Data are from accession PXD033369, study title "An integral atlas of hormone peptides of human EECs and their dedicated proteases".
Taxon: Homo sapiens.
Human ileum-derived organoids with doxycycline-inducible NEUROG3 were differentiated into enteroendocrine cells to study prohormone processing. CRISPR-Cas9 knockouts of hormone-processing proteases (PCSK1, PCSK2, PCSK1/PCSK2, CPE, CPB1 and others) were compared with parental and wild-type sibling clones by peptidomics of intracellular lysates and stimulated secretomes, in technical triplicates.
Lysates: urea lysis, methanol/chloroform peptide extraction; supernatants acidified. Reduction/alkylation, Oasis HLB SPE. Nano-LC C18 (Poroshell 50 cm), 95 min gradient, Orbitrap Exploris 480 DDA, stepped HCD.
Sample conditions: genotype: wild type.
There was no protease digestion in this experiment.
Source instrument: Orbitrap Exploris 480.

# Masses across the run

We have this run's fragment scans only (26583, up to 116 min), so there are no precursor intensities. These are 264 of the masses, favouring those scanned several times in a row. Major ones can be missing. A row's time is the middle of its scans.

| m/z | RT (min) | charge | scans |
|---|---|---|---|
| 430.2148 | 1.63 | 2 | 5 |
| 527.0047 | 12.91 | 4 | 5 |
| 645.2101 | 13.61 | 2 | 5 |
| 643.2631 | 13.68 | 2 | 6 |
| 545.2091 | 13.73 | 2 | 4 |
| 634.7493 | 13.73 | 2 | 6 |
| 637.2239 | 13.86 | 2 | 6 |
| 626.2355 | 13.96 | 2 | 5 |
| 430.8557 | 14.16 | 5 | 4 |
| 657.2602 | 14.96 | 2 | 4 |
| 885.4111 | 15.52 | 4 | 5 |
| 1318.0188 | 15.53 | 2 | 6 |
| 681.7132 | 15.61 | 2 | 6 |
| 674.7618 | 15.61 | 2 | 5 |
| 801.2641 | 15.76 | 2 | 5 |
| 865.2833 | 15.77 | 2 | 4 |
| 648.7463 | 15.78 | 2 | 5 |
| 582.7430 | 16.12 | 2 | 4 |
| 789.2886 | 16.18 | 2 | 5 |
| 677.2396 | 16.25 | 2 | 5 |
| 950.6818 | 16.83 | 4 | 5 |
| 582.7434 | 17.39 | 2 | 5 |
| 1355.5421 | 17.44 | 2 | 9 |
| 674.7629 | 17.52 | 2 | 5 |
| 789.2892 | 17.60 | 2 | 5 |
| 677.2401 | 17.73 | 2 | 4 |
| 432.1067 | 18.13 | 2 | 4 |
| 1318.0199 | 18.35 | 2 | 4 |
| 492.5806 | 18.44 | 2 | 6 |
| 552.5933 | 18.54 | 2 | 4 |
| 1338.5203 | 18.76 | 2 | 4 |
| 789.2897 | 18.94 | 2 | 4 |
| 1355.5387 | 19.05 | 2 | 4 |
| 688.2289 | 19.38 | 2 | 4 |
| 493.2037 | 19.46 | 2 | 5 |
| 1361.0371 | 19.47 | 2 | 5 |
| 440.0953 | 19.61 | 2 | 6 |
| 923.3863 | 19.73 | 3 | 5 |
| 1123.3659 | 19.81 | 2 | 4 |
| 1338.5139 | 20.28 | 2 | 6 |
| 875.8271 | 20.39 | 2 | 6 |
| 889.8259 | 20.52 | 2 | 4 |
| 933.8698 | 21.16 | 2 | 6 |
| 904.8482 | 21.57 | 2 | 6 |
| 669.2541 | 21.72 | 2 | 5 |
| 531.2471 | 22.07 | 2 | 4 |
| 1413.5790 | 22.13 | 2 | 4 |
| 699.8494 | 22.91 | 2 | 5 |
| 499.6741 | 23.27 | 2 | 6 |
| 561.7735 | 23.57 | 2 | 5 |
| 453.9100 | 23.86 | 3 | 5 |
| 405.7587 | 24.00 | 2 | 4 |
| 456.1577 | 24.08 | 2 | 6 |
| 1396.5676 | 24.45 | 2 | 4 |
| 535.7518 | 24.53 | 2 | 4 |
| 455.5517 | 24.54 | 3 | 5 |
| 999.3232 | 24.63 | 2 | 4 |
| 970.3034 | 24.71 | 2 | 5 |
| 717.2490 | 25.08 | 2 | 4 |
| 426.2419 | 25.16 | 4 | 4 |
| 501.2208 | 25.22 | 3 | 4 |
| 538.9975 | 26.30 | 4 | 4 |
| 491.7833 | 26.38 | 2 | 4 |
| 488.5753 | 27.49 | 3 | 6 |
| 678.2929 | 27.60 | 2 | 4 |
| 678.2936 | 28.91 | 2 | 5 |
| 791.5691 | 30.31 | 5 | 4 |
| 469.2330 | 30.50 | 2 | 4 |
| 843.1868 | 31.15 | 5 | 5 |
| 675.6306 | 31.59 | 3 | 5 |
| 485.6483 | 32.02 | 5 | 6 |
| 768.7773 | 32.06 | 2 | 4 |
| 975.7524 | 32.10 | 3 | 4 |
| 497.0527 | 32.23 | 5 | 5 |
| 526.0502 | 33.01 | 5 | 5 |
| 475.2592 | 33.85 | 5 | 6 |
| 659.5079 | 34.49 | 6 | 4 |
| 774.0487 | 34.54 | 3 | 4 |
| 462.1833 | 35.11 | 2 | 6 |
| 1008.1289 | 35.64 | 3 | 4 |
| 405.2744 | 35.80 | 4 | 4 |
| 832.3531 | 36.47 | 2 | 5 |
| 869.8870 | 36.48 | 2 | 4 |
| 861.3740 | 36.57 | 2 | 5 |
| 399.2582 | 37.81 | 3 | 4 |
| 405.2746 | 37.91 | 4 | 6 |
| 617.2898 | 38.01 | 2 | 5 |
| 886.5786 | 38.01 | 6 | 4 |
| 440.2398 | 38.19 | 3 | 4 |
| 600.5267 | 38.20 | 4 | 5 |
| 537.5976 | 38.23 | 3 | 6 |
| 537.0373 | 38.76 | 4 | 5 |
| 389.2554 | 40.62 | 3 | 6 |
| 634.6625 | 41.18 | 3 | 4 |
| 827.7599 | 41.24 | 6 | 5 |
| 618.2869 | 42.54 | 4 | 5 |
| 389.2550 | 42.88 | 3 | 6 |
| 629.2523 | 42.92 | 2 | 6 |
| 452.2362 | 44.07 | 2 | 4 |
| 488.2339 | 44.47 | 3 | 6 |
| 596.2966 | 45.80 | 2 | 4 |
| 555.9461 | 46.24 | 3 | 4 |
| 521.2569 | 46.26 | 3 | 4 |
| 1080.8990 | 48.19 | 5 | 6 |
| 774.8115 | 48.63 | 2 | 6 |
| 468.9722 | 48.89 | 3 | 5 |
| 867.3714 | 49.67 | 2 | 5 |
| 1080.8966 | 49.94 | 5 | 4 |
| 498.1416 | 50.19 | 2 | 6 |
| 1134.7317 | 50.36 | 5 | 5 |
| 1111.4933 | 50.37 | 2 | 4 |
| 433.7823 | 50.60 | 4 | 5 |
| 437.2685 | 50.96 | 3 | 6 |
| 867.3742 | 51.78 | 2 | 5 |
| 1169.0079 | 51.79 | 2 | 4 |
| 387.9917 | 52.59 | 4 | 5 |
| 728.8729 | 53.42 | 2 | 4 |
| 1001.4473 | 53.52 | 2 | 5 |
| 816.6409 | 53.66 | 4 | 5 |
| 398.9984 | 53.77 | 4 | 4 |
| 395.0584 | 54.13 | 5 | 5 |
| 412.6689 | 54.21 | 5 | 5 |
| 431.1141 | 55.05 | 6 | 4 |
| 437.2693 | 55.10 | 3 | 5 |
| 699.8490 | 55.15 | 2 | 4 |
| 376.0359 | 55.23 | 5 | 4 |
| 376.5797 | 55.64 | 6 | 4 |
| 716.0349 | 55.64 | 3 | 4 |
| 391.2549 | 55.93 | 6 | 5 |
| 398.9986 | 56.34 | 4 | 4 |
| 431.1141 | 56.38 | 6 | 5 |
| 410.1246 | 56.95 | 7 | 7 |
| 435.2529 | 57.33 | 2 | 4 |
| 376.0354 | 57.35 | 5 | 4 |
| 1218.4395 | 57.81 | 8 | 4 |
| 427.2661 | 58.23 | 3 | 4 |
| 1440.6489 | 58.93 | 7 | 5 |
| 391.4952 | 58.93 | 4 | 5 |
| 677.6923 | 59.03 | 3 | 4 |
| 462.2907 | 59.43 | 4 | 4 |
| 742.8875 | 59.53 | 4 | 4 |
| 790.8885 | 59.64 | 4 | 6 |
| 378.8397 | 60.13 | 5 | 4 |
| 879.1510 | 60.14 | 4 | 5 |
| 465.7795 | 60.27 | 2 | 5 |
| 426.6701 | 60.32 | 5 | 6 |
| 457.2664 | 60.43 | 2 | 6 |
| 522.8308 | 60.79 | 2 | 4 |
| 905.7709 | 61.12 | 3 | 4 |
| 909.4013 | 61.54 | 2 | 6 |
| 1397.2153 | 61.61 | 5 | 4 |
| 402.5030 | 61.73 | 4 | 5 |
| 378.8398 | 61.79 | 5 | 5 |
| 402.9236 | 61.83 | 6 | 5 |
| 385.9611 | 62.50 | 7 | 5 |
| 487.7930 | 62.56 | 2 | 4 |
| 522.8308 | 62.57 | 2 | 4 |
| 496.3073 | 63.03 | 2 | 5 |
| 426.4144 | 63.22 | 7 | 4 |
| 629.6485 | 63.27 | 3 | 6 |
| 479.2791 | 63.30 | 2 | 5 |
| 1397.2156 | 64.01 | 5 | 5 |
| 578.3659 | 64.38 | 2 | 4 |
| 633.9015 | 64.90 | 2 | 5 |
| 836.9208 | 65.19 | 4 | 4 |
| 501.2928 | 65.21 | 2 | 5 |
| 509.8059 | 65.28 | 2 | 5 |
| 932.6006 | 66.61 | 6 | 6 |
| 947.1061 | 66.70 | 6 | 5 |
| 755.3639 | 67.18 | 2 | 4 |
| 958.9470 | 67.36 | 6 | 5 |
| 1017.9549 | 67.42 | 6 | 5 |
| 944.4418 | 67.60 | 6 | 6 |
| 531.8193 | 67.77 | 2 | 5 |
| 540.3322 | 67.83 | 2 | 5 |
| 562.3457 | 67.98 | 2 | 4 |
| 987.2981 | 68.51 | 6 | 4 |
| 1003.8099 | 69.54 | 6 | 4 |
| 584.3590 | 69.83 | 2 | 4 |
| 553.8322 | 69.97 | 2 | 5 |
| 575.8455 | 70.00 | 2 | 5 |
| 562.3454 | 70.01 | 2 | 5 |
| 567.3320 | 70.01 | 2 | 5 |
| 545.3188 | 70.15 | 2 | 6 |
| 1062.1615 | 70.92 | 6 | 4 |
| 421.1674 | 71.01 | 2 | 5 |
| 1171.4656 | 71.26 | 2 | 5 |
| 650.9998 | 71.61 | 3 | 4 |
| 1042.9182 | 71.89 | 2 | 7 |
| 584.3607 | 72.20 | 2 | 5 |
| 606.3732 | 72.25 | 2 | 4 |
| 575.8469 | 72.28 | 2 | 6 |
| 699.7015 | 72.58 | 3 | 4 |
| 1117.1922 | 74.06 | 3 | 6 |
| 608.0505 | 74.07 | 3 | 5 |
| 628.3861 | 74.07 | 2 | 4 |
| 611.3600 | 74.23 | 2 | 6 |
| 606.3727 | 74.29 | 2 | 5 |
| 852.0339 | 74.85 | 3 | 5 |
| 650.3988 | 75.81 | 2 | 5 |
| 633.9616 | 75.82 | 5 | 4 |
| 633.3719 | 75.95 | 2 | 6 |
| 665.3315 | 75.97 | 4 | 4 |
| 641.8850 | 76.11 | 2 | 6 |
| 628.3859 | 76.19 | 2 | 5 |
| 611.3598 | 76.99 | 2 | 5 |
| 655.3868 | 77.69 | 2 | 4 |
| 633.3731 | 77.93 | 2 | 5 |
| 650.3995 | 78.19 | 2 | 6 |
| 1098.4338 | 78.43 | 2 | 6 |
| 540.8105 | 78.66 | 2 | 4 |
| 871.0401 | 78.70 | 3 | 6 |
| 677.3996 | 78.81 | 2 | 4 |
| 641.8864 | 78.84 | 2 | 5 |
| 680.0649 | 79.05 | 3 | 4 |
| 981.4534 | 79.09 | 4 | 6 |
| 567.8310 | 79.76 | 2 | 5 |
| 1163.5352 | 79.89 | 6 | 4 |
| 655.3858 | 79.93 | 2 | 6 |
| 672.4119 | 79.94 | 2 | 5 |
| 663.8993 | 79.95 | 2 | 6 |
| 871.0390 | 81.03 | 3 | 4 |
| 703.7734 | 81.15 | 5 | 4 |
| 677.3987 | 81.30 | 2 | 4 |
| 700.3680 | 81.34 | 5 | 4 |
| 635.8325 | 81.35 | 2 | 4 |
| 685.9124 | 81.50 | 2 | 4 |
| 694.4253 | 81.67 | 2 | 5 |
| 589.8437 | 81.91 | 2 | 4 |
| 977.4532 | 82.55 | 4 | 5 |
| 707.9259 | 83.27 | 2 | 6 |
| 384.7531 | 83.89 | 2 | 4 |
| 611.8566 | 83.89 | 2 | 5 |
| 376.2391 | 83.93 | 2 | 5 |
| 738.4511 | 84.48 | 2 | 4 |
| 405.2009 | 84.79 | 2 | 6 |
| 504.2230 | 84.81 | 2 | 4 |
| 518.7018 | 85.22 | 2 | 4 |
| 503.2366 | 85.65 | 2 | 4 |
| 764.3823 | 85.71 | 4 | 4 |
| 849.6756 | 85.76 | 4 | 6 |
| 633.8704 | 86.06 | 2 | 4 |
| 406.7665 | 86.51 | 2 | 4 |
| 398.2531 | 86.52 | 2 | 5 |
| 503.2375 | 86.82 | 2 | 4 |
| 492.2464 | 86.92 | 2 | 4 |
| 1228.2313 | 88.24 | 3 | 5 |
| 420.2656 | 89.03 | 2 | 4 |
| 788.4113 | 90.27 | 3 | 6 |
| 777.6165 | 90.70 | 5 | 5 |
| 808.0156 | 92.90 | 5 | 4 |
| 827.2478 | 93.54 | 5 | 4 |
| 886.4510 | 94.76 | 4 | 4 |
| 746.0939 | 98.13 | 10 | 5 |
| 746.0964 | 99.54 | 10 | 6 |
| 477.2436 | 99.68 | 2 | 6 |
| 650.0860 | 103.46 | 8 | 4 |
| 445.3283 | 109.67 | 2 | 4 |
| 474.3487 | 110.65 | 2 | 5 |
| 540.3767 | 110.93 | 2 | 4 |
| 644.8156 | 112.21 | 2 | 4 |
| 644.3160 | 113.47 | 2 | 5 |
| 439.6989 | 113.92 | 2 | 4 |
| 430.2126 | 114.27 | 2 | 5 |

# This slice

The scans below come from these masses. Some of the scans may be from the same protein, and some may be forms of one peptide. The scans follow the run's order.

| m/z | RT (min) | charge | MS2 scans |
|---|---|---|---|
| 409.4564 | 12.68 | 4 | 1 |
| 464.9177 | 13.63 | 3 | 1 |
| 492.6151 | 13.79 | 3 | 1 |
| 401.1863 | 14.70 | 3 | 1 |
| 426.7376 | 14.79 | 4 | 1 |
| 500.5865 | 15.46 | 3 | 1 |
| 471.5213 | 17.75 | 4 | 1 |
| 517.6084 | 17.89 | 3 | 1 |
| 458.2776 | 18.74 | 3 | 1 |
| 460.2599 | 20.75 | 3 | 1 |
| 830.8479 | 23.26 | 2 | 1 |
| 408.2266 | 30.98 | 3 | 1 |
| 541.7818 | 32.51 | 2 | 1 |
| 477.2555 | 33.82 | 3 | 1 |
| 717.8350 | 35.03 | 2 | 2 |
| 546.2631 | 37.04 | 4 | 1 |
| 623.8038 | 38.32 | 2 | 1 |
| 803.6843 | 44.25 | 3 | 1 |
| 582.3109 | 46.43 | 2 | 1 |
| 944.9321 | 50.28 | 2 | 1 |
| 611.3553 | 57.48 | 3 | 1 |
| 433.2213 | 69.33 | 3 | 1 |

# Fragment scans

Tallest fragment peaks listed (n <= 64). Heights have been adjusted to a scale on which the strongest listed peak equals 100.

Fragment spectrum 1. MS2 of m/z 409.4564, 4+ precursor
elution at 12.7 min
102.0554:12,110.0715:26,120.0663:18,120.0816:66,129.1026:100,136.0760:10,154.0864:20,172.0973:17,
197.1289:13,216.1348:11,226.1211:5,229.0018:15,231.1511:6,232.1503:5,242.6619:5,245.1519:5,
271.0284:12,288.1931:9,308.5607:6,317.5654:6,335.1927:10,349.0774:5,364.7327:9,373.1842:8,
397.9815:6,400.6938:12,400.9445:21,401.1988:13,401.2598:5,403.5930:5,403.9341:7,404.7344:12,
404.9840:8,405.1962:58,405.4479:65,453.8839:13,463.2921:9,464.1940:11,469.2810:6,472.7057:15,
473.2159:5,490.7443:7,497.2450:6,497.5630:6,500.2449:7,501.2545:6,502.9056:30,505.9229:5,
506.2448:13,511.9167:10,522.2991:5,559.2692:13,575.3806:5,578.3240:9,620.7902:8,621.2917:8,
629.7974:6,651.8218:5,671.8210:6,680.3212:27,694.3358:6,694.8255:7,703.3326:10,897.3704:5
Matches: {"KFGGQHC(cam)EIDKSKT": 0.99}
Protein: Urokinase-type plasminogen activator (PLAU, P00749)
Annotation: y1-H2O at 102.0554, imm. H at 110.0715, y1 at 120.0663, imm. F at 120.0816, int. KS at 216.1348, y4^2 at 232.1503, y3 at 335.1927, y9^3 at 373.1842, p-NH3^4 at 405.1962, p-NH3^4 13C at 405.4479, y12^3 at 453.8839, y4 at 463.2921, b8-NH3^2 at 464.1940, b8^2 at 472.7057, y8^2 at 490.7443, b5-NH3 at 501.2545, y13^3 at 502.9056, b13^3 at 505.9229, y9^2 at 559.2692, y5 at 578.3240, y11^2 at 651.8218, y12-NH3^2 at 671.8210, y12^2 at 680.3212, b12^2 at 694.3358

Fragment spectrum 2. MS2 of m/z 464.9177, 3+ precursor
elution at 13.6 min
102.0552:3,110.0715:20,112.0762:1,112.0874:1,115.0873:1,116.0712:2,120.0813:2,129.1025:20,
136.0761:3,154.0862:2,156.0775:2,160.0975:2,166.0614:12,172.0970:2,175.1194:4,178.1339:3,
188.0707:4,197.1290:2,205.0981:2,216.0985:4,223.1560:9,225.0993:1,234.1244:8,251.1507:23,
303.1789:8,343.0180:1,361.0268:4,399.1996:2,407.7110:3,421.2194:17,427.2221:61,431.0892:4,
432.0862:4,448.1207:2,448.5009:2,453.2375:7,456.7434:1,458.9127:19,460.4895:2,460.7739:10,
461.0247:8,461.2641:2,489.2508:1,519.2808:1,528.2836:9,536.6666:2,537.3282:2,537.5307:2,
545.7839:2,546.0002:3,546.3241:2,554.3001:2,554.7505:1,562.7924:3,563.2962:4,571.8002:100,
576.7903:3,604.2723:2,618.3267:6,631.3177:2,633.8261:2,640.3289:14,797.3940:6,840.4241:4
Matches: {"LHSQIPREEQR": 0.99}
Protein: ATP-dependent RNA helicase A (DHX9, Q08211)
Annotation: imm. E at 102.0552, imm. H at 110.0715, imm. R-NH3 at 112.0874, y1 at 175.1194, int. SQ at 216.0985, a2 at 223.1560, int. HS at 225.0993, b2 at 251.1507, y2 at 303.1789, y6-NH3^2 at 399.1996, y6^2 at 407.7110, y10^3 at 427.2221, p-H2O^3 at 458.9127, y8-H2O^2 at 519.2808, y8^2 at 528.2836, b9^2 at 545.7839, y9-H2O^2 at 562.7924, y9-H2O^2 13C at 563.2962, y9^2 at 571.8002, y10-H2O^2 at 631.3177, y10^2 at 640.3289, y6-NH3 at 797.3940

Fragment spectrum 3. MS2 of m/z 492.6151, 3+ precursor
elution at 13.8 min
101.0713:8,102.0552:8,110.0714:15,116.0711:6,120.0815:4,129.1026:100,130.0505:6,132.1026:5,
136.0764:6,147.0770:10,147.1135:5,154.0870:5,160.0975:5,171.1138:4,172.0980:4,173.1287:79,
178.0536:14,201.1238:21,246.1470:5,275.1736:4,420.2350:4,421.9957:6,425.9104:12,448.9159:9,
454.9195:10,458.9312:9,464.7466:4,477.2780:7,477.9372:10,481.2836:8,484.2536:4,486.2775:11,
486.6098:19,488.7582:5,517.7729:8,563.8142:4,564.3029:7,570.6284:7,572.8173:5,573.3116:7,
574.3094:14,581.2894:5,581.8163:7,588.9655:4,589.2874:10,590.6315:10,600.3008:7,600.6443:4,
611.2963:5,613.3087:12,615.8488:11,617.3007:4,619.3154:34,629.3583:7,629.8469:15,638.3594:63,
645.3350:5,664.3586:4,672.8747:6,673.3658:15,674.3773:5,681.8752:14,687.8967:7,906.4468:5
Matches: {"TVKIKC(cam)DKEKNL": 0.99}
Protein: Endoplasmin (HSP90B1, P14625)
Annotation: imm. E at 102.0552, y1 at 132.1026, a2 at 173.1287, b2 at 201.1238, y2 at 246.1470, y10^3 at 425.9104, y11^3 at 458.9312, p-H2O^3 at 486.6098, y8^2 at 517.7729, y9^2 at 574.3094, b10^2 at 615.8488, y10-H2O^2 at 629.3583, y10-NH3^2 at 629.8469, y10^2 at 638.3594, b11-NH3^2 at 664.3586, b11^2 at 672.8747, y11^2 at 687.8967, y7 at 906.4468

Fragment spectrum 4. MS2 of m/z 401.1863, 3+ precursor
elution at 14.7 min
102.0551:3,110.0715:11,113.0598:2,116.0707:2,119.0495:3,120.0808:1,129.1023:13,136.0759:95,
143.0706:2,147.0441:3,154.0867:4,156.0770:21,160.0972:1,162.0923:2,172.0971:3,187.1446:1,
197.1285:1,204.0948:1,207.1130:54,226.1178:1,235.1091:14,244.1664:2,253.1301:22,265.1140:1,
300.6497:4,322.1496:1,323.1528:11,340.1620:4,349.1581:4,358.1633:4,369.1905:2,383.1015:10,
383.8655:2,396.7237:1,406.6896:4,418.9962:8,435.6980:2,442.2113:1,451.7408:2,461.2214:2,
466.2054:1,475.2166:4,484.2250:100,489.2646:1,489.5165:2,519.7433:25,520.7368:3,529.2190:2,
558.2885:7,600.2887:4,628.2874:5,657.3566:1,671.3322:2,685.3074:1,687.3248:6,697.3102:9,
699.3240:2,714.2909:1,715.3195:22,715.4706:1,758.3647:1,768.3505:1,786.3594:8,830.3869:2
Matches: {"YAPRDC(cam)VSPH": 0.99}
Protein: Beta-1,4-galactosyltransferase 1 (B4GALT1, P15291)
Annotation: imm. H at 110.0715, imm. Y at 136.0759, y1 at 156.0770, a2 at 207.1130, b2 at 235.1091, y2 at 253.1301, y3-H2O at 322.1496, y8^3 at 323.1528, y3 at 340.1620, int. PRD at 369.1905, y7^2 at 435.6980, b8-H2O^2 at 466.2054, b8^2 at 475.2166, y8^2 at 484.2250, y9^2 at 519.7433, int. PRDC(cam) at 529.2190, int. PRDC(cam)V at 628.2874, y6 at 714.2909, int. PRDC(cam)VS at 715.3195

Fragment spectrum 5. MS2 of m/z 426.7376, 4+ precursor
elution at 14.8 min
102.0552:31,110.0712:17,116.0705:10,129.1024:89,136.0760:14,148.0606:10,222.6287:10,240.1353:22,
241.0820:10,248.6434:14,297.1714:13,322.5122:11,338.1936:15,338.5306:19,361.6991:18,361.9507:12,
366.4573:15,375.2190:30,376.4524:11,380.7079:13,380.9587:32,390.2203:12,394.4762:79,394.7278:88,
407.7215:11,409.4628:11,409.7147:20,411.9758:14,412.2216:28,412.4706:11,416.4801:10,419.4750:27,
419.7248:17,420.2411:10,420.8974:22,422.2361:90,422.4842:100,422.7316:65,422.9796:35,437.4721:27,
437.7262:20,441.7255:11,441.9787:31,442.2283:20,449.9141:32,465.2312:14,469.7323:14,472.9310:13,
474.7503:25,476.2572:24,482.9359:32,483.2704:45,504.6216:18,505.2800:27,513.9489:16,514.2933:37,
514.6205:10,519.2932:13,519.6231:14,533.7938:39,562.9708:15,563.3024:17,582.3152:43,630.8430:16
Matches: {"MRRPPGGGRPQPRLE": 0.99}
Protein: Neural proliferation differentiation and control protein 1 (NPDC1, Q9NQX5)
Annotation: imm. E at 102.0552, y1 at 148.0606, b3^2 at 222.6287, y4-H2O^2 at 248.6434, b9^3 at 322.5122, y6-NH3^2 at 361.6991, y12^3 at 420.8974, p-H2O^4 at 422.2361, p-NH3^4 at 422.4842, p-NH3^4 13C at 422.7316, p-NH3^4 13C2 at 422.9796, y13^3 at 472.9310, b9-NH3^2 at 474.7503, b9^2 at 483.2704, y9^2 at 505.2800, y4 at 514.2933, b14^3 at 519.6231, y10^2 at 533.7938, y11^2 at 582.3152, y12^2 at 630.8430

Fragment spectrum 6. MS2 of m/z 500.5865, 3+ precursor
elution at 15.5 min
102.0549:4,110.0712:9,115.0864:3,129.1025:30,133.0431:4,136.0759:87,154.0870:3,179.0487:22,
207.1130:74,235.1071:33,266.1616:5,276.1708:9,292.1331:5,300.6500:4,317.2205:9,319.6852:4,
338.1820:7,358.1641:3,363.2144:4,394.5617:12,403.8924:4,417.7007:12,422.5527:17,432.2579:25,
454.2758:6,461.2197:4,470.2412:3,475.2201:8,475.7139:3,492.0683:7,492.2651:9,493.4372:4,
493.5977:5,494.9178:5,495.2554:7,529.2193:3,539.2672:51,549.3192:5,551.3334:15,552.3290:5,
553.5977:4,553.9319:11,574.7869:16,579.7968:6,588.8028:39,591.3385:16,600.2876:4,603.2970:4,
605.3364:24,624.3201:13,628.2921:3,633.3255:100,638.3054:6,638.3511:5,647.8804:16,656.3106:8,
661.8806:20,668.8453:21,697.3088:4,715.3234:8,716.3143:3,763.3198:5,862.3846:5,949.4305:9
Against scan 4, this peptide measures about 298.20 Da heavier. Shared peaks include that scan's b2 and b8^2. Moved by the same mass, divided by the ion's charge: scan 4's y1 to 454.2758 (y4 here), y2 to 551.3334 (y5 here), y3 to 638.3511 (y6 here), y8^2 to 633.3255 (y11^2 here), y8^3 to 422.5527 (y11^3 here).
Matches: {"YAPRDC(cam)VSPHKVA": 0.99}
Protein: Beta-1,4-galactosyltransferase 1 (B4GALT1, P15291)
Annotation: imm. H at 110.0712, imm. C(cam) at 133.0431, imm. Y at 136.0759, a2 at 207.1130, b2 at 235.1071, int. HK at 266.1616, y5^2 at 276.1708, y3 at 317.2205, y6^2 at 319.6852, int. PHK at 363.2144, y11^3 at 422.5527, y4 at 454.2758, b8^2 at 475.2201, p-NH3^3 at 494.9178, p-NH3^3 13C at 495.2554, int. PRDC(cam) at 529.2193, y5 at 551.3334, b5 at 603.2970, y11-H2O^2 at 624.3201, int. PRDC(cam)V at 628.2921, y11^2 at 633.3255, y6 at 638.3511, b11^2 at 656.3106, y12^2 at 668.8453, int. PRDC(cam)VS at 715.3234, b6 at 763.3198, b7 at 862.3846, b8 at 949.4305

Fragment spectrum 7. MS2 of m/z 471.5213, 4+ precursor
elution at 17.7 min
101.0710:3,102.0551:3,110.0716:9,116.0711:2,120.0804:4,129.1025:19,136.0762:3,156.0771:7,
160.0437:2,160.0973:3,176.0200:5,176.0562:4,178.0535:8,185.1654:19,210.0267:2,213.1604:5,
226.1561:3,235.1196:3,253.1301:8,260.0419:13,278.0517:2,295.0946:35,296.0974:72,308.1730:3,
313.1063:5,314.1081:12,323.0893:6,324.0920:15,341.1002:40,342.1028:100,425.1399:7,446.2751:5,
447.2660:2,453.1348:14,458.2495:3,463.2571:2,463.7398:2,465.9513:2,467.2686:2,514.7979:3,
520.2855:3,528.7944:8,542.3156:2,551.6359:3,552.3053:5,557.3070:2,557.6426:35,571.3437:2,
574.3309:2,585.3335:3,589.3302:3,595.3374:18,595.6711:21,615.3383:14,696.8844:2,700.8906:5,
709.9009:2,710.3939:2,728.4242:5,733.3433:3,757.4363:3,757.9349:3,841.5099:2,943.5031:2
Matches: {"VLSTRNENKLLPKHPH": 0.99}
Protein: Desmoglein-2 (DSG2, Q14126)
Annotation: imm. E at 102.0551, imm. H at 110.0716, y1 at 156.0771, a2 at 185.1654, b2 at 213.1604, y2-H2O at 235.1196, y2 at 253.1301, y5^2 at 308.1730, p-NH3^4 at 467.2686, y14^3 at 557.6426, y15^3 at 595.3374, y15^3 13C at 595.6711, y5 at 615.3383, y6 at 728.4242, y7 at 841.5099

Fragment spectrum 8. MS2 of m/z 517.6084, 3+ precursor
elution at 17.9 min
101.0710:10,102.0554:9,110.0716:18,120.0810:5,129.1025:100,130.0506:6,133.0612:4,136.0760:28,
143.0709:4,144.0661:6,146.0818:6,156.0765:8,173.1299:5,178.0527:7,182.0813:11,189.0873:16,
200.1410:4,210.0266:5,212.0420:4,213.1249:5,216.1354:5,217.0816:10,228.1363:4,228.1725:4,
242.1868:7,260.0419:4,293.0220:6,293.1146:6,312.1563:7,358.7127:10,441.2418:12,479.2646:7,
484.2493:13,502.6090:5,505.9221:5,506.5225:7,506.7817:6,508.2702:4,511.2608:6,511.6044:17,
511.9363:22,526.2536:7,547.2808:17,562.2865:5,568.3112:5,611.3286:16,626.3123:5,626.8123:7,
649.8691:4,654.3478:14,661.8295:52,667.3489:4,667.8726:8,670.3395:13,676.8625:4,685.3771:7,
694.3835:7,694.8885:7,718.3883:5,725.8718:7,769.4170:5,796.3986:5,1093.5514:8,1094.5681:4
Matches: {"DTIKPDVQKSKEY": 0.99}
Protein: Peroxiredoxin-1 (PRDX1, Q06830)
Annotation: imm. Q at 101.0710, imm. E at 102.0554, imm. Y at 136.0760, y1 at 182.0813, a2 at 189.0873, b2 at 217.0816, y2-H2O at 293.1146, b3-H2O at 312.1563, y7^2 at 441.2418, y12^3 at 479.2646, p-H2O^3 at 511.6044, p-NH3^3 at 511.9363, y4 at 526.2536, y9^2 at 547.2808, int. PDVQK at 568.3112, y10^2 at 611.3286, y5 at 654.3478, y11^2 at 667.8726, b6 at 670.3395, b12-NH3^2 at 676.8625, b12^2 at 685.3771, y12^2 at 718.3883, b7 at 769.4170, y9 at 1093.5514, b10-H2O at 1094.5681

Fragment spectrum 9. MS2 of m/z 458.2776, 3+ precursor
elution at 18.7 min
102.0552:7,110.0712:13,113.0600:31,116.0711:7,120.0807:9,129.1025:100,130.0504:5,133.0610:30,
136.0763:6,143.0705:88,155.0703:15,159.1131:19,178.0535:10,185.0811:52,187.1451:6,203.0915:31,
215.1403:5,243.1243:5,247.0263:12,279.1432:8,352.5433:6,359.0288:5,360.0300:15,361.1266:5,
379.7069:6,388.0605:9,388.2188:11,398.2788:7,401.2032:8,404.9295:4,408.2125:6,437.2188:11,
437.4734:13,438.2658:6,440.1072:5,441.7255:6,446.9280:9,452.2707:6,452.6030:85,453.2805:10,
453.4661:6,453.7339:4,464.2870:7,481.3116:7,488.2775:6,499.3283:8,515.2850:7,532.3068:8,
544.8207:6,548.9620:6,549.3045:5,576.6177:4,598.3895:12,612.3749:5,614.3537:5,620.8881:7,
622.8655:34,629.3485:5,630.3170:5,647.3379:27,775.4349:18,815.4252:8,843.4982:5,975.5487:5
Matches: {"KGVITVKDGKTLN": 0.99}
Protein: 60 kDa heat shock protein, mitochondrial (HSPD1, P10809)
Annotation: y1 at 133.0610, y7-NH3^2 at 379.7069, y7^2 at 388.2188, b4 at 398.2788, p-H2O^3 at 452.2707, p-NH3^3 at 452.6030, b5-H2O at 481.3116, y9^2 at 488.2775, b5 at 499.3283, y5-NH3 at 515.2850, y5 at 532.3068, y10^2 at 544.8207, b6 at 598.3895, b12-NH3^2 at 612.3749, y12-NH3^2 at 614.3537, b12^2 at 620.8881, y12^2 at 622.8655, y6-NH3 at 630.3170, y6 at 647.3379, y7 at 775.4349, y9 at 975.5487

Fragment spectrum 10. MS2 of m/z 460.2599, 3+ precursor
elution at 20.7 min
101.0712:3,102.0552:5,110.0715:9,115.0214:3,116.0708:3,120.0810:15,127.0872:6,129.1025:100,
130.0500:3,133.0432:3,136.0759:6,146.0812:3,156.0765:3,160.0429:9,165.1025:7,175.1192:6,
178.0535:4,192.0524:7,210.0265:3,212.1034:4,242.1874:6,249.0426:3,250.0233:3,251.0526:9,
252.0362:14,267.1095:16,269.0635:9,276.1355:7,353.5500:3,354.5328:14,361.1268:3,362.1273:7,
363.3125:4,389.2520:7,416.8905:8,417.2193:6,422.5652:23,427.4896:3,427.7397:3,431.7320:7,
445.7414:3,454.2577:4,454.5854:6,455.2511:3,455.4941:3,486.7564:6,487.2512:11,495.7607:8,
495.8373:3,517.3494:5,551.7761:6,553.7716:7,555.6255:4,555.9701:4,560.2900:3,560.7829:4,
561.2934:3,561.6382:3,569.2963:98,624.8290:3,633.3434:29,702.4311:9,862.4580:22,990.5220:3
Matches: {"LKFQC(cam)GQKTLR": 0.99}
Protein: Urokinase-type plasminogen activator (PLAU, P00749)
Annotation: imm. Q at 101.0712, imm. F at 120.0810, imm. C(cam) at 133.0432, y1 at 175.1192, b2 at 242.1874, int. FQ at 276.1355, b3 at 389.2520, y10^3 at 422.5652, y7^2 at 431.7320, p-H2O^3 at 454.2577, p-NH3^3 at 454.5854, b8-H2O^2 at 486.7564, b8-NH3^2 at 487.2512, b8^2 at 495.7607, y4 at 517.3494, y9-H2O^2 at 560.2900, y9-NH3^2 at 560.7829, y9^2 at 569.2963, y10-NH3^2 at 624.8290, y10^2 at 633.3434, y6 at 702.4311, y7 at 862.4580, b8 at 990.5220

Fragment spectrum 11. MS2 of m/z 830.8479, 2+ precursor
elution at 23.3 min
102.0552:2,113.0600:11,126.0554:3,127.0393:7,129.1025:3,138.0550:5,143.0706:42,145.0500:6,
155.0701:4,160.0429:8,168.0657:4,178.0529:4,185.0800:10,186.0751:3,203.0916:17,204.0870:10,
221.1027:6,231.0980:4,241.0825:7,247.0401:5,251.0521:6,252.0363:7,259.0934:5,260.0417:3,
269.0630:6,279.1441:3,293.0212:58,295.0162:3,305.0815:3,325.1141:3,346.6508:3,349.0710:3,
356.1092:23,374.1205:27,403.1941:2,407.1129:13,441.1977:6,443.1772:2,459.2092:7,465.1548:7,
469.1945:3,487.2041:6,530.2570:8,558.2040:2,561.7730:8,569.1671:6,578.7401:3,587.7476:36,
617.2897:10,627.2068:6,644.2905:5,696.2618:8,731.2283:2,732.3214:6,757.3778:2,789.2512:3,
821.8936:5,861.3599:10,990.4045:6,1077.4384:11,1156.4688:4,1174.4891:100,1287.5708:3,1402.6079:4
Matches: {"EEDLPSEEDSPREE": 0.99}
Protein: Carbonic anhydrase 9 (CA9, Q16790)
Annotation: a1 at 102.0552, a2 at 231.0980, b2-H2O at 241.0825, b2 at 259.0934, b3-H2O at 356.1092, b3 at 374.1205, int. PSEE at 443.1772, a4 at 459.2092, b4-H2O at 469.1945, b4 at 487.2041, y4 at 530.2570, int. PSEED at 558.2040, y10-H2O^2 at 578.7401, y10^2 at 587.7476, y5 at 617.2897, y11^2 at 644.2905, y6 at 732.3214, y7 at 861.3599, y8 at 990.4045, y9 at 1077.4384, y10-H2O at 1156.4688, y10 at 1174.4891, y11 at 1287.5708, y12 at 1402.6079

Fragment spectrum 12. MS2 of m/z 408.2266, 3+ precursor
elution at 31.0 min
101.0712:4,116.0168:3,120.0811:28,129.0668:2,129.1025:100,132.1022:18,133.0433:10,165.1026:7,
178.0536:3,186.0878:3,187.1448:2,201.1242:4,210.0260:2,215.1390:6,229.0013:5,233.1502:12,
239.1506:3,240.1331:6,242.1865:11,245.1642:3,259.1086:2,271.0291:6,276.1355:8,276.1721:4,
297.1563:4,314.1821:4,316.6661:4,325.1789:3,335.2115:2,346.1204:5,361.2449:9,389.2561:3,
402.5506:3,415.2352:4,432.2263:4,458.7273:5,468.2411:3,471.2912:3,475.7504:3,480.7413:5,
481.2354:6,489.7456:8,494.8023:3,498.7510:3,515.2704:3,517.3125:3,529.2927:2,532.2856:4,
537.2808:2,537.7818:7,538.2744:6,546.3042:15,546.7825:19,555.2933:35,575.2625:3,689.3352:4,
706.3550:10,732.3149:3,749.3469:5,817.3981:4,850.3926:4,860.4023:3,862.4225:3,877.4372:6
Against scan 10, this peptide measures about 156.10 Da lighter. The peaks in common include that scan's b2 and b3. Moved by the same mass, divided by the ion's charge: scan 10's y4 to 361.2449 (y3 here), y7 to 706.3550 (y6 here), y10^2 to 555.2933 (y9^2 here).
Matches: {"LKFQC(cam)GQKTL": 0.99}
Protein: Urokinase-type plasminogen activator (PLAU, P00749)
Annotation: imm. Q at 101.0712, imm. F at 120.0811, y1 at 132.1022, imm. C(cam) at 133.0433, y2-H2O at 215.1390, y2 at 233.1502, b2 at 242.1865, int. GQK at 314.1821, int. QC(cam)G at 346.1204, y3 at 361.2449, b3 at 389.2561, p-NH3^3 at 402.5506, y4-H2O at 471.2912, b4 at 517.3125, y5-NH3 at 529.2927, b9-H2O^2 at 537.2808, y9-NH3^2 at 546.7825, y9^2 at 555.2933, y6-NH3 at 689.3352, y6 at 706.3550, b7 at 862.4225

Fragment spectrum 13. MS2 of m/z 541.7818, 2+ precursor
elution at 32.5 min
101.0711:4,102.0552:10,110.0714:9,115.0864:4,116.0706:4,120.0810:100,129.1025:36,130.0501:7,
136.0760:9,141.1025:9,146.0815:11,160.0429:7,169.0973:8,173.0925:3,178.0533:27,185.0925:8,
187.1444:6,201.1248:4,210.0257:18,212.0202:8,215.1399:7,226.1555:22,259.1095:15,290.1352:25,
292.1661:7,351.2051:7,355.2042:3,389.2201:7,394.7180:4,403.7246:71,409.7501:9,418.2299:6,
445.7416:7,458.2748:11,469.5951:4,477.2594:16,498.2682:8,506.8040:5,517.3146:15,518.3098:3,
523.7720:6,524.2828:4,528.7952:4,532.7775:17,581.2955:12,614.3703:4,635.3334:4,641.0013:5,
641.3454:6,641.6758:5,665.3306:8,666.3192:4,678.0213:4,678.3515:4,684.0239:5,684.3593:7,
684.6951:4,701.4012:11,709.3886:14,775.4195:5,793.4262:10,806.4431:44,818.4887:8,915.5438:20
Matches: {"(ac)-SFPKYKPSS": 0.99}
Protein: NADH dehydrogenase [ubiquinone] 1 beta subcomplex subunit 4 (NDUFB4, O95168)
Annotation: a1 at 102.0552, imm. F at 120.0810, b1 at 130.0501, imm. Y at 136.0760, int. PS at 185.0925, int. PK at 226.1555, b2-H2O at 259.1095, y3 at 290.1352, int. KY at 292.1661, int. PKY at 389.2201, y7-H2O^2 at 394.7180, y7^2 at 403.7246, y4 at 418.2299, b7^2 at 445.7416, y8^2 at 477.2594, int. PKYK at 517.3146, p-H2O^2 at 532.7775, y5 at 581.2955, int. PKYKP at 614.3703, b5 at 665.3306, int. PKYKPS at 701.4012, y6 at 709.3886, b6-H2O at 775.4195, b6 at 793.4262, y7 at 806.4431

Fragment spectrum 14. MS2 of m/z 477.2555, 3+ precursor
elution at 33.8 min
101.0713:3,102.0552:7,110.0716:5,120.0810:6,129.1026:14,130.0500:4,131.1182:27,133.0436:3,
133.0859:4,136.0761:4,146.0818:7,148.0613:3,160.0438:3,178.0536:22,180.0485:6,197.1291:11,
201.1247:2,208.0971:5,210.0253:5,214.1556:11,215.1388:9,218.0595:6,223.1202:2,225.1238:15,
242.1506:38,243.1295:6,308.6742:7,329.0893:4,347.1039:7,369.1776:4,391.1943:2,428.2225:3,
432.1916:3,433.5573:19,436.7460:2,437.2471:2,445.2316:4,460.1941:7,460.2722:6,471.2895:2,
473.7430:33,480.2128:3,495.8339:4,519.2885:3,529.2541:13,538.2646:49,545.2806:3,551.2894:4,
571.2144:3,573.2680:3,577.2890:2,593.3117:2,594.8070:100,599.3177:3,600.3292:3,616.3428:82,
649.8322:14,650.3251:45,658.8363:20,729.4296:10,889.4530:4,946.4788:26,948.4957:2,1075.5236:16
Matches: {"IQIEGC(cam)IPKERS": 0.99}
Protein: Protein FAM3B (FAM3B, P58499)
Annotation: imm. Q at 101.0713, imm. E at 102.0552, imm. C(cam) at 133.0436, a2 at 214.1556, int. GC(cam) at 218.0595, b2-NH3 at 225.1238, b2 at 242.1506, y5^2 at 308.6742, int. EGC(cam)-H2O at 329.0893, int. EGC(cam) at 347.1039, y3 at 391.1943, y7^2 at 445.2316, y8^2 at 473.7430, y4 at 519.2885, y9-H2O^2 at 529.2541, y9^2 at 538.2646, y10^2 at 594.8070, y5-NH3 at 599.3177, y5 at 616.3428, y11-H2O^2 at 649.8322, y11-NH3^2 at 650.3251, y11^2 at 658.8363, y6 at 729.4296, y7 at 889.4530, y8 at 946.4788, y9 at 1075.5236

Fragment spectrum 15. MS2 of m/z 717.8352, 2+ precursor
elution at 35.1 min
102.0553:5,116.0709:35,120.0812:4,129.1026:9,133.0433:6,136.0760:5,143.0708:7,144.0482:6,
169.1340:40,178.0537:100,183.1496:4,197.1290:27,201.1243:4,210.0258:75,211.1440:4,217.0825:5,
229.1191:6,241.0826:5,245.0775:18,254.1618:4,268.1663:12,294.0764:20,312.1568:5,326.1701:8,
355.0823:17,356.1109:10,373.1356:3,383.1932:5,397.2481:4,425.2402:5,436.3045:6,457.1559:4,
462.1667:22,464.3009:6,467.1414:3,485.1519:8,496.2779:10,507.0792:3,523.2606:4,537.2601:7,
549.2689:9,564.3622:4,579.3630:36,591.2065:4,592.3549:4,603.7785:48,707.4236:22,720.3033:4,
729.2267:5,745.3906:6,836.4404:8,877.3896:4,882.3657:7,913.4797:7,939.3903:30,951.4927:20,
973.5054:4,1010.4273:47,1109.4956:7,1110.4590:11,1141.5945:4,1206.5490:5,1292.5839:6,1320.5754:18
Matches: {"LDPVAGYKEPAC(cam)D": 0.99}
Protein: Alpha-2-HS-glycoprotein (AHSG, P12763, Bos taurus), a common contaminant
Annotation: imm. E at 102.0553, imm. C(cam) at 133.0433, imm. Y at 136.0760, a2 at 201.1243, b2 at 229.1191, int. PVA at 268.1663, y2 at 294.0764, int. DPV at 312.1568, b3 at 326.1701, int. DPVA at 383.1932, a4 at 397.2481, b4 at 425.2402, y4 at 462.1667, b5 at 496.2779, y5 at 591.2065, y11^2 at 603.7785, y7 at 882.3657, y8 at 939.3903, b9 at 973.5054, y9 at 1010.4273, y10 at 1109.4956, b11 at 1141.5945, y11 at 1206.5490

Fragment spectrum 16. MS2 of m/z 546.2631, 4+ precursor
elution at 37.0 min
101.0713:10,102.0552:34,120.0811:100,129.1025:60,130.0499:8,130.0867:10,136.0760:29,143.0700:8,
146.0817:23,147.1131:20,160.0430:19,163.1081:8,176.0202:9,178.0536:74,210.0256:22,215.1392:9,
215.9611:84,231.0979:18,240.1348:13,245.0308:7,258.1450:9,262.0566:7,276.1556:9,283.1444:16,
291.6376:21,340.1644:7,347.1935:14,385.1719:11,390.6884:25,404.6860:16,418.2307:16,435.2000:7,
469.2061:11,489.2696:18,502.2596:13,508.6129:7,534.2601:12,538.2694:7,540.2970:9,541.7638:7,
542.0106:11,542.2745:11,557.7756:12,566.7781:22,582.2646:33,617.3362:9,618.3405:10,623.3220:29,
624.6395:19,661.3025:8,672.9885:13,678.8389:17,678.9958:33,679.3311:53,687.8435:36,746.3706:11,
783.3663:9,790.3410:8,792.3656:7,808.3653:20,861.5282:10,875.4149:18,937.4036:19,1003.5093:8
Matches: {"FYRDPEEIEKEEQAAAEK": 0.99}
Protein: Small ribosomal subunit protein uS2 (RPSA, P08865) (or a close relative)
Annotation: imm. Q at 101.0713, imm. E at 102.0552, imm. F at 120.0811, y1-H2O at 129.1025, y1-NH3 at 130.0867, imm. Y at 136.0760, y1 at 147.1131, y2-H2O at 258.1450, y2 at 276.1556, a2 at 283.1444, b4^2 at 291.6376, b5^2 at 340.1644, y3 at 347.1935, b6^2 at 404.6860, y4 at 418.2307, int. YRD at 435.2000, b7^2 at 469.2061, y5 at 489.2696, y9^2 at 502.2596, y14^3 at 534.2601, p-H2O^4 at 541.7638, p-NH3^4 at 542.0106, y10-H2O^2 at 557.7756, y10^2 at 566.7781, b4 at 582.2646, y11^2 at 623.3220, y16^3 at 624.6395, b5-H2O at 661.3025, y12-H2O^2 at 678.8389, y17^3 at 678.9958, b5 at 679.3311, y12^2 at 687.8435, y7 at 746.3706, b12^2 at 783.3663, b6 at 808.3653, y8 at 875.4149, b7 at 937.4036, y9 at 1003.5093

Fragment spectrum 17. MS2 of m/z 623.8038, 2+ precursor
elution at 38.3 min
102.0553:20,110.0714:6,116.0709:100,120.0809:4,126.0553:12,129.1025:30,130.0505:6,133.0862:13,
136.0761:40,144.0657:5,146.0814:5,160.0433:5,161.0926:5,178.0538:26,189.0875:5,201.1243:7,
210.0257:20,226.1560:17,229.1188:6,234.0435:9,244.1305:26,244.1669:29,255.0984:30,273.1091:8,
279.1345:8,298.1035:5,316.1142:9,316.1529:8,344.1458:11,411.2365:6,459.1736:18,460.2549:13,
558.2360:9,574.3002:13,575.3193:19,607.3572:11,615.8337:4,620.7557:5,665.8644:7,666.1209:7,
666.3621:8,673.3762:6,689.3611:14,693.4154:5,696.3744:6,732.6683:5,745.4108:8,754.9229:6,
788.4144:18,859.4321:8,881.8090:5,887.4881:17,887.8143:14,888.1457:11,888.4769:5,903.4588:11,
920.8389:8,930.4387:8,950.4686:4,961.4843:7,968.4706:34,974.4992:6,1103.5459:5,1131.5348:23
Matches: {"(ac)-TEADVNPKAYP": 0.99}
Protein: NHP2-like protein 1 (SNU13, P55769)
Annotation: imm. E at 102.0553, y1 at 116.0709, imm. Y at 136.0761, b1 at 144.0657, int. PK at 226.1560, b2-H2O at 255.0984, b2 at 273.1091, y2 at 279.1345, int. EAD-H2O at 298.1035, int. EAD at 316.1142, a3 at 316.1529, b3 at 344.1458, int. NPKA at 411.2365, b4 at 459.1736, y4-H2O at 460.2549, b5 at 558.2360, y5 at 575.3193, y6 at 689.3611, y8 at 903.4588, b9-H2O at 950.4686, b9 at 968.4706, y9 at 974.4992, y10 at 1103.5459, b10 at 1131.5348

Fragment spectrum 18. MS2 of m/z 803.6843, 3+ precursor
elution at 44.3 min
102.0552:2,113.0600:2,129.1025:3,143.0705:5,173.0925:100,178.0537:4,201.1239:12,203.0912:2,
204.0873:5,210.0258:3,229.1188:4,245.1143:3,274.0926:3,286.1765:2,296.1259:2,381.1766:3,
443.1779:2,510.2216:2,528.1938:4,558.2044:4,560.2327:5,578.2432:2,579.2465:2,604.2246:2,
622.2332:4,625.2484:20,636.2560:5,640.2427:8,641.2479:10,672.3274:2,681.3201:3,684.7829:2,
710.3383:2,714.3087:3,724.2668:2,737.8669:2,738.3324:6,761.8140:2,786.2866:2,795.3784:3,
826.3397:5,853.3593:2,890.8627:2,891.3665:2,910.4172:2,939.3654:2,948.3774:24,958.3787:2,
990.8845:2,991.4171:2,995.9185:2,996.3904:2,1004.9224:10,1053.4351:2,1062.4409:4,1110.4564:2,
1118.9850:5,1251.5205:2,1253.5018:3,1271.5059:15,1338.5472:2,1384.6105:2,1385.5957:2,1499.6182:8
Matches: {"DLPSEEDSPREEDPPGEEDLPG": 0.90}
Protein: Carbonic anhydrase 9 (CA9, Q16790)
Annotation: imm. E at 102.0552, y2 at 173.0925, a2 at 201.1239, b2 at 229.1188, y3 at 286.1765, int. PPGE at 381.1766, int. PSEE at 443.1779, int. PPGEE at 510.2216, int. PGEED at 528.1938, int. PSEED at 558.2044, int. PPGEED at 625.2484, y9 at 910.4172, b18-H2O^2 at 995.9185, b18^2 at 1004.9224, b19-H2O^2 at 1053.4351, b19^2 at 1062.4409, b20-NH3^2 at 1110.4564, b20^2 at 1118.9850, b13 at 1499.6182

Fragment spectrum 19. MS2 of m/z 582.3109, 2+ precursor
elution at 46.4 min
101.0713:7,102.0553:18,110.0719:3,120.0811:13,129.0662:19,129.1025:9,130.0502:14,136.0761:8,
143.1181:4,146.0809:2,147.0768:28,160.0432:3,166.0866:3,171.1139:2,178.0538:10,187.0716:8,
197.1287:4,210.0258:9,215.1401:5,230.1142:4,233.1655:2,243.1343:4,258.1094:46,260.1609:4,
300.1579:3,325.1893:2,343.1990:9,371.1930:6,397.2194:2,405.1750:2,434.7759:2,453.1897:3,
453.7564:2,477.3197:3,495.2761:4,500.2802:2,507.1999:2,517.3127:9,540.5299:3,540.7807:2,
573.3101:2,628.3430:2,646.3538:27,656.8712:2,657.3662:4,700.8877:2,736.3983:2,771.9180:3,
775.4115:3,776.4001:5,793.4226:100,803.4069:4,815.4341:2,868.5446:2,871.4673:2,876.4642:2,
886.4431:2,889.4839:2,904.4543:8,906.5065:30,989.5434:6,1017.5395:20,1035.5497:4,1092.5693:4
Matches: {"AGEIFERTLQ": 0.99}
Protein: Peroxidasin homolog (PXDN, Q92626)
Annotation: a2 at 101.0713, imm. E at 102.0553, imm. F at 120.0811, b2 at 129.0662, y1-NH3 at 130.0502, y1 at 147.0768, int. GE at 187.0716, int. TL-H2O at 197.1287, int. TL at 215.1401, a3 at 230.1142, y2-NH3 at 243.1343, b3 at 258.1094, y2 at 260.1609, int. GEI at 300.1579, y3-H2O at 343.1990, b4 at 371.1930, y6^2 at 397.2194, y7^2 at 453.7564, y4-NH3 at 500.2802, y4 at 517.3127, y5-H2O at 628.3430, y5 at 646.3538, y6-H2O at 775.4115, y6-NH3 at 776.4001, y6 at 793.4226, b7 at 803.4069, a8 at 876.4642, b8-H2O at 886.4431, y7-NH3 at 889.4839, b8 at 904.4543, y7 at 906.5065, a9 at 989.5434, b9 at 1017.5395, y8 at 1035.5497, y9 at 1092.5693

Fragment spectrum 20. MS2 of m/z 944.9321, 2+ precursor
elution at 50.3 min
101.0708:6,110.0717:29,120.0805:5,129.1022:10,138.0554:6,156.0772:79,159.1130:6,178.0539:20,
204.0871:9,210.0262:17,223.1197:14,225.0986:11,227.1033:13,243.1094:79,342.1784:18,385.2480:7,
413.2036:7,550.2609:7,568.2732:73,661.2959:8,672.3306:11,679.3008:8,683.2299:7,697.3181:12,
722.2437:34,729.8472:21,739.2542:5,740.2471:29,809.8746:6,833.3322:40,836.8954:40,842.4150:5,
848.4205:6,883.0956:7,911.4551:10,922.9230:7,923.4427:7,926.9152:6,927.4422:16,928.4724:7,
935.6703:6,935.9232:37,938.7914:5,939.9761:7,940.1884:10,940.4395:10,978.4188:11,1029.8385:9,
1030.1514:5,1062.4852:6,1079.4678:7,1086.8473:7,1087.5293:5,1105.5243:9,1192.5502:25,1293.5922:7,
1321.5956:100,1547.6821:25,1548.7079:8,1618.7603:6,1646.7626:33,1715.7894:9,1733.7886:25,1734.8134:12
Matches: {"TDVDDRFETLEPEVSH": 0.99}
Protein: Aspartyl/asparaginyl beta-hydroxylase (ASPH, Q12797)
Annotation: imm. H at 110.0717, imm. F at 120.0805, y1 at 156.0772, y2-H2O at 225.0986, int. EP at 227.1033, y2 at 243.1094, y3 at 342.1784, int. PEVS at 413.2036, y5-H2O at 550.2609, y5 at 568.2732, b11^2 at 661.2959, y11^2 at 672.3306, y6-H2O at 679.3008, y6 at 697.3181, y12^2 at 729.8472, y14^2 at 836.8954, y8 at 911.4551, p-H2O^2 at 935.9232, b8 at 978.4188, b9 at 1079.4678, b10 at 1192.5502, a11 at 1293.5922, b11 at 1321.5956, b13 at 1547.6821, a14 at 1618.7603, b14 at 1646.7626, b15-H2O at 1715.7894, b15 at 1733.7886

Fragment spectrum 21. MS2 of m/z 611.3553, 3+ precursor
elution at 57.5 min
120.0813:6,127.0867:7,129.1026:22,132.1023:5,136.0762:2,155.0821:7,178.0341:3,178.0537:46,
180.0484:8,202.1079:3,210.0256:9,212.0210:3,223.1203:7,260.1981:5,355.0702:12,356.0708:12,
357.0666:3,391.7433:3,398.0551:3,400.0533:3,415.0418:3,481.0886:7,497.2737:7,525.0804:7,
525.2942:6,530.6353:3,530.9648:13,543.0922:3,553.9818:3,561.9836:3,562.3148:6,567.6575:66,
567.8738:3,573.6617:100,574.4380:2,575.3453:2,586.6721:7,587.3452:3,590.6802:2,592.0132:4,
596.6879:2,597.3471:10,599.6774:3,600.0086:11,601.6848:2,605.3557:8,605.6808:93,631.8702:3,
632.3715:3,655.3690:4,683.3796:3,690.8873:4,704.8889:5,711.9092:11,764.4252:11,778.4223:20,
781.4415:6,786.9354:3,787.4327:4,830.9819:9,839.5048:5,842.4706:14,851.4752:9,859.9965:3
Matches: {"GPVRLC(cam)PGRIRYFKI": 0.99}
Protein: Alpha-2-HS-glycoprotein (AHSG, P12763, Bos taurus), a common contaminant
Annotation: imm. F at 120.0813, a2 at 127.0867, y1 at 132.1023, imm. Y at 136.0762, b2 at 155.0821, y2 at 260.1981, b9^2 at 497.2737, y9^2 at 575.3453, p-H2O^3 at 605.3557, p-NH3^3 at 605.6808, b11^2 at 631.8702, b11^2 13C at 632.3715, y10^2 at 655.3690, b12-NH3^2 at 704.8889, y11^2 at 711.9092, b13-NH3^2 at 778.4223, y12-NH3^2 at 781.4415, b13^2 at 786.9354, b13^2 13C at 787.4327, y13-NH3^2 at 830.9819, b14-NH3^2 at 842.4706

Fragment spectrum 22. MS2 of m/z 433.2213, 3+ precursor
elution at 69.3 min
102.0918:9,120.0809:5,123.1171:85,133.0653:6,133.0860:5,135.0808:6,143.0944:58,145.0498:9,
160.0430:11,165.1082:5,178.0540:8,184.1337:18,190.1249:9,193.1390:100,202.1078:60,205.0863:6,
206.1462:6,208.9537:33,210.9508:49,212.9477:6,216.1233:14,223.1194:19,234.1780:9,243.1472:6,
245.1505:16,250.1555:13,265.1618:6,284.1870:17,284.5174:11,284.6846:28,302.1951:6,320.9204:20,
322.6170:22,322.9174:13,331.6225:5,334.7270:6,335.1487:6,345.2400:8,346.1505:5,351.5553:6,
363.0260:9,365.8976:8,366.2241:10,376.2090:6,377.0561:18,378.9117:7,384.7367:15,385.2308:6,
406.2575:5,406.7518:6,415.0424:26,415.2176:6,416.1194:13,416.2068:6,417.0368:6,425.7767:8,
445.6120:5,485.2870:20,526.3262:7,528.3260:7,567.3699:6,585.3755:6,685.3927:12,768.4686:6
Matches: no confident match

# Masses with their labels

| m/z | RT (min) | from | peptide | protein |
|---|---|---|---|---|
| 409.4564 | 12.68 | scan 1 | KFGGQHC(cam)EIDKSKT | PLAU |
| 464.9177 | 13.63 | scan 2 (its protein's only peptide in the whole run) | LHSQIPREEQR | DHX9 (rests on one peptide) |
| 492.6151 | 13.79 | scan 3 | TVKIKC(cam)DKEKNL | HSP90B1 |
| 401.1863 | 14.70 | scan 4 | YAPRDC(cam)VSPH | B4GALT1 |
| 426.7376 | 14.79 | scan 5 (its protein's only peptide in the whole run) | MRRPPGGGRPQPRLE | NPDC1 (rests on one peptide) |
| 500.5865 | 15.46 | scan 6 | YAPRDC(cam)VSPHKVA | B4GALT1 |
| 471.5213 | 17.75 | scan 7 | VLSTRNENKLLPKHPH | DSG2 |
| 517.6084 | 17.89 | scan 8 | DTIKPDVQKSKEY | PRDX1 |
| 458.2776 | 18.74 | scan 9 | KGVITVKDGKTLN | HSPD1 |
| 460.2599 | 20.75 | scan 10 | LKFQC(cam)GQKTLR | PLAU |
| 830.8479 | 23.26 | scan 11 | EEDLPSEEDSPREE | CA9 |
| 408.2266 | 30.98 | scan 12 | LKFQC(cam)GQKTL | PLAU |
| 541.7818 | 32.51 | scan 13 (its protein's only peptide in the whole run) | (ac)-SFPKYKPSS | NDUFB4 (rests on one peptide) |
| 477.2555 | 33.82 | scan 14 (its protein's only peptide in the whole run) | IQIEGC(cam)IPKERS | FAM3B (rests on one peptide) |
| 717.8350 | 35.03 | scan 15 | LDPVAGYKEPAC(cam)D | AHSG of Bos taurus, a contaminant |
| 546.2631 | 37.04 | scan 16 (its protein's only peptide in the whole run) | FYRDPEEIEKEEQAAAEK | RPSA (or a close relative) (rests on one peptide) |
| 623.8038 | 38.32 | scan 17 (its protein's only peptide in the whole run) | (ac)-TEADVNPKAYP | SNU13 (rests on one peptide) |
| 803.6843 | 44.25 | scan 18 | DLPSEEDSPREEDPPGEEDLPG | CA9 |
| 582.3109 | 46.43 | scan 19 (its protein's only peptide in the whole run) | AGEIFERTLQ | PXDN (rests on one peptide) |
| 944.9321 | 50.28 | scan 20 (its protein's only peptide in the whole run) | TDVDDRFETLEPEVSH | ASPH (rests on one peptide) |
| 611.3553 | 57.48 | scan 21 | GPVRLC(cam)PGRIRYFKI | AHSG of Bos taurus, a contaminant |
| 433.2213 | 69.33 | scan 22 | unassigned | - |

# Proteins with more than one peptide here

- Scans 1, 10 and 12: 3 peptides of Urokinase-type plasminogen activator (PLAU, P00749). These scans cover residues 56-69 and 164-174 of its 431 residues.
- Scans 4 and 6: 2 peptides of Beta-1,4-galactosyltransferase 1 (B4GALT1, P15291). These scans cover residues 167-179 of its 398 residues.
- Scans 11 and 18: 2 peptides of Carbonic anhydrase 9 (CA9, Q16790). These scans cover residues 62-85 of its 459 residues.
- Scans 15 and 21: 2 peptides of Alpha-2-HS-glycoprotein (AHSG, P12763, Bos taurus), a common contaminant. These scans cover residues 21-33 and 345-359 of its 359 residues.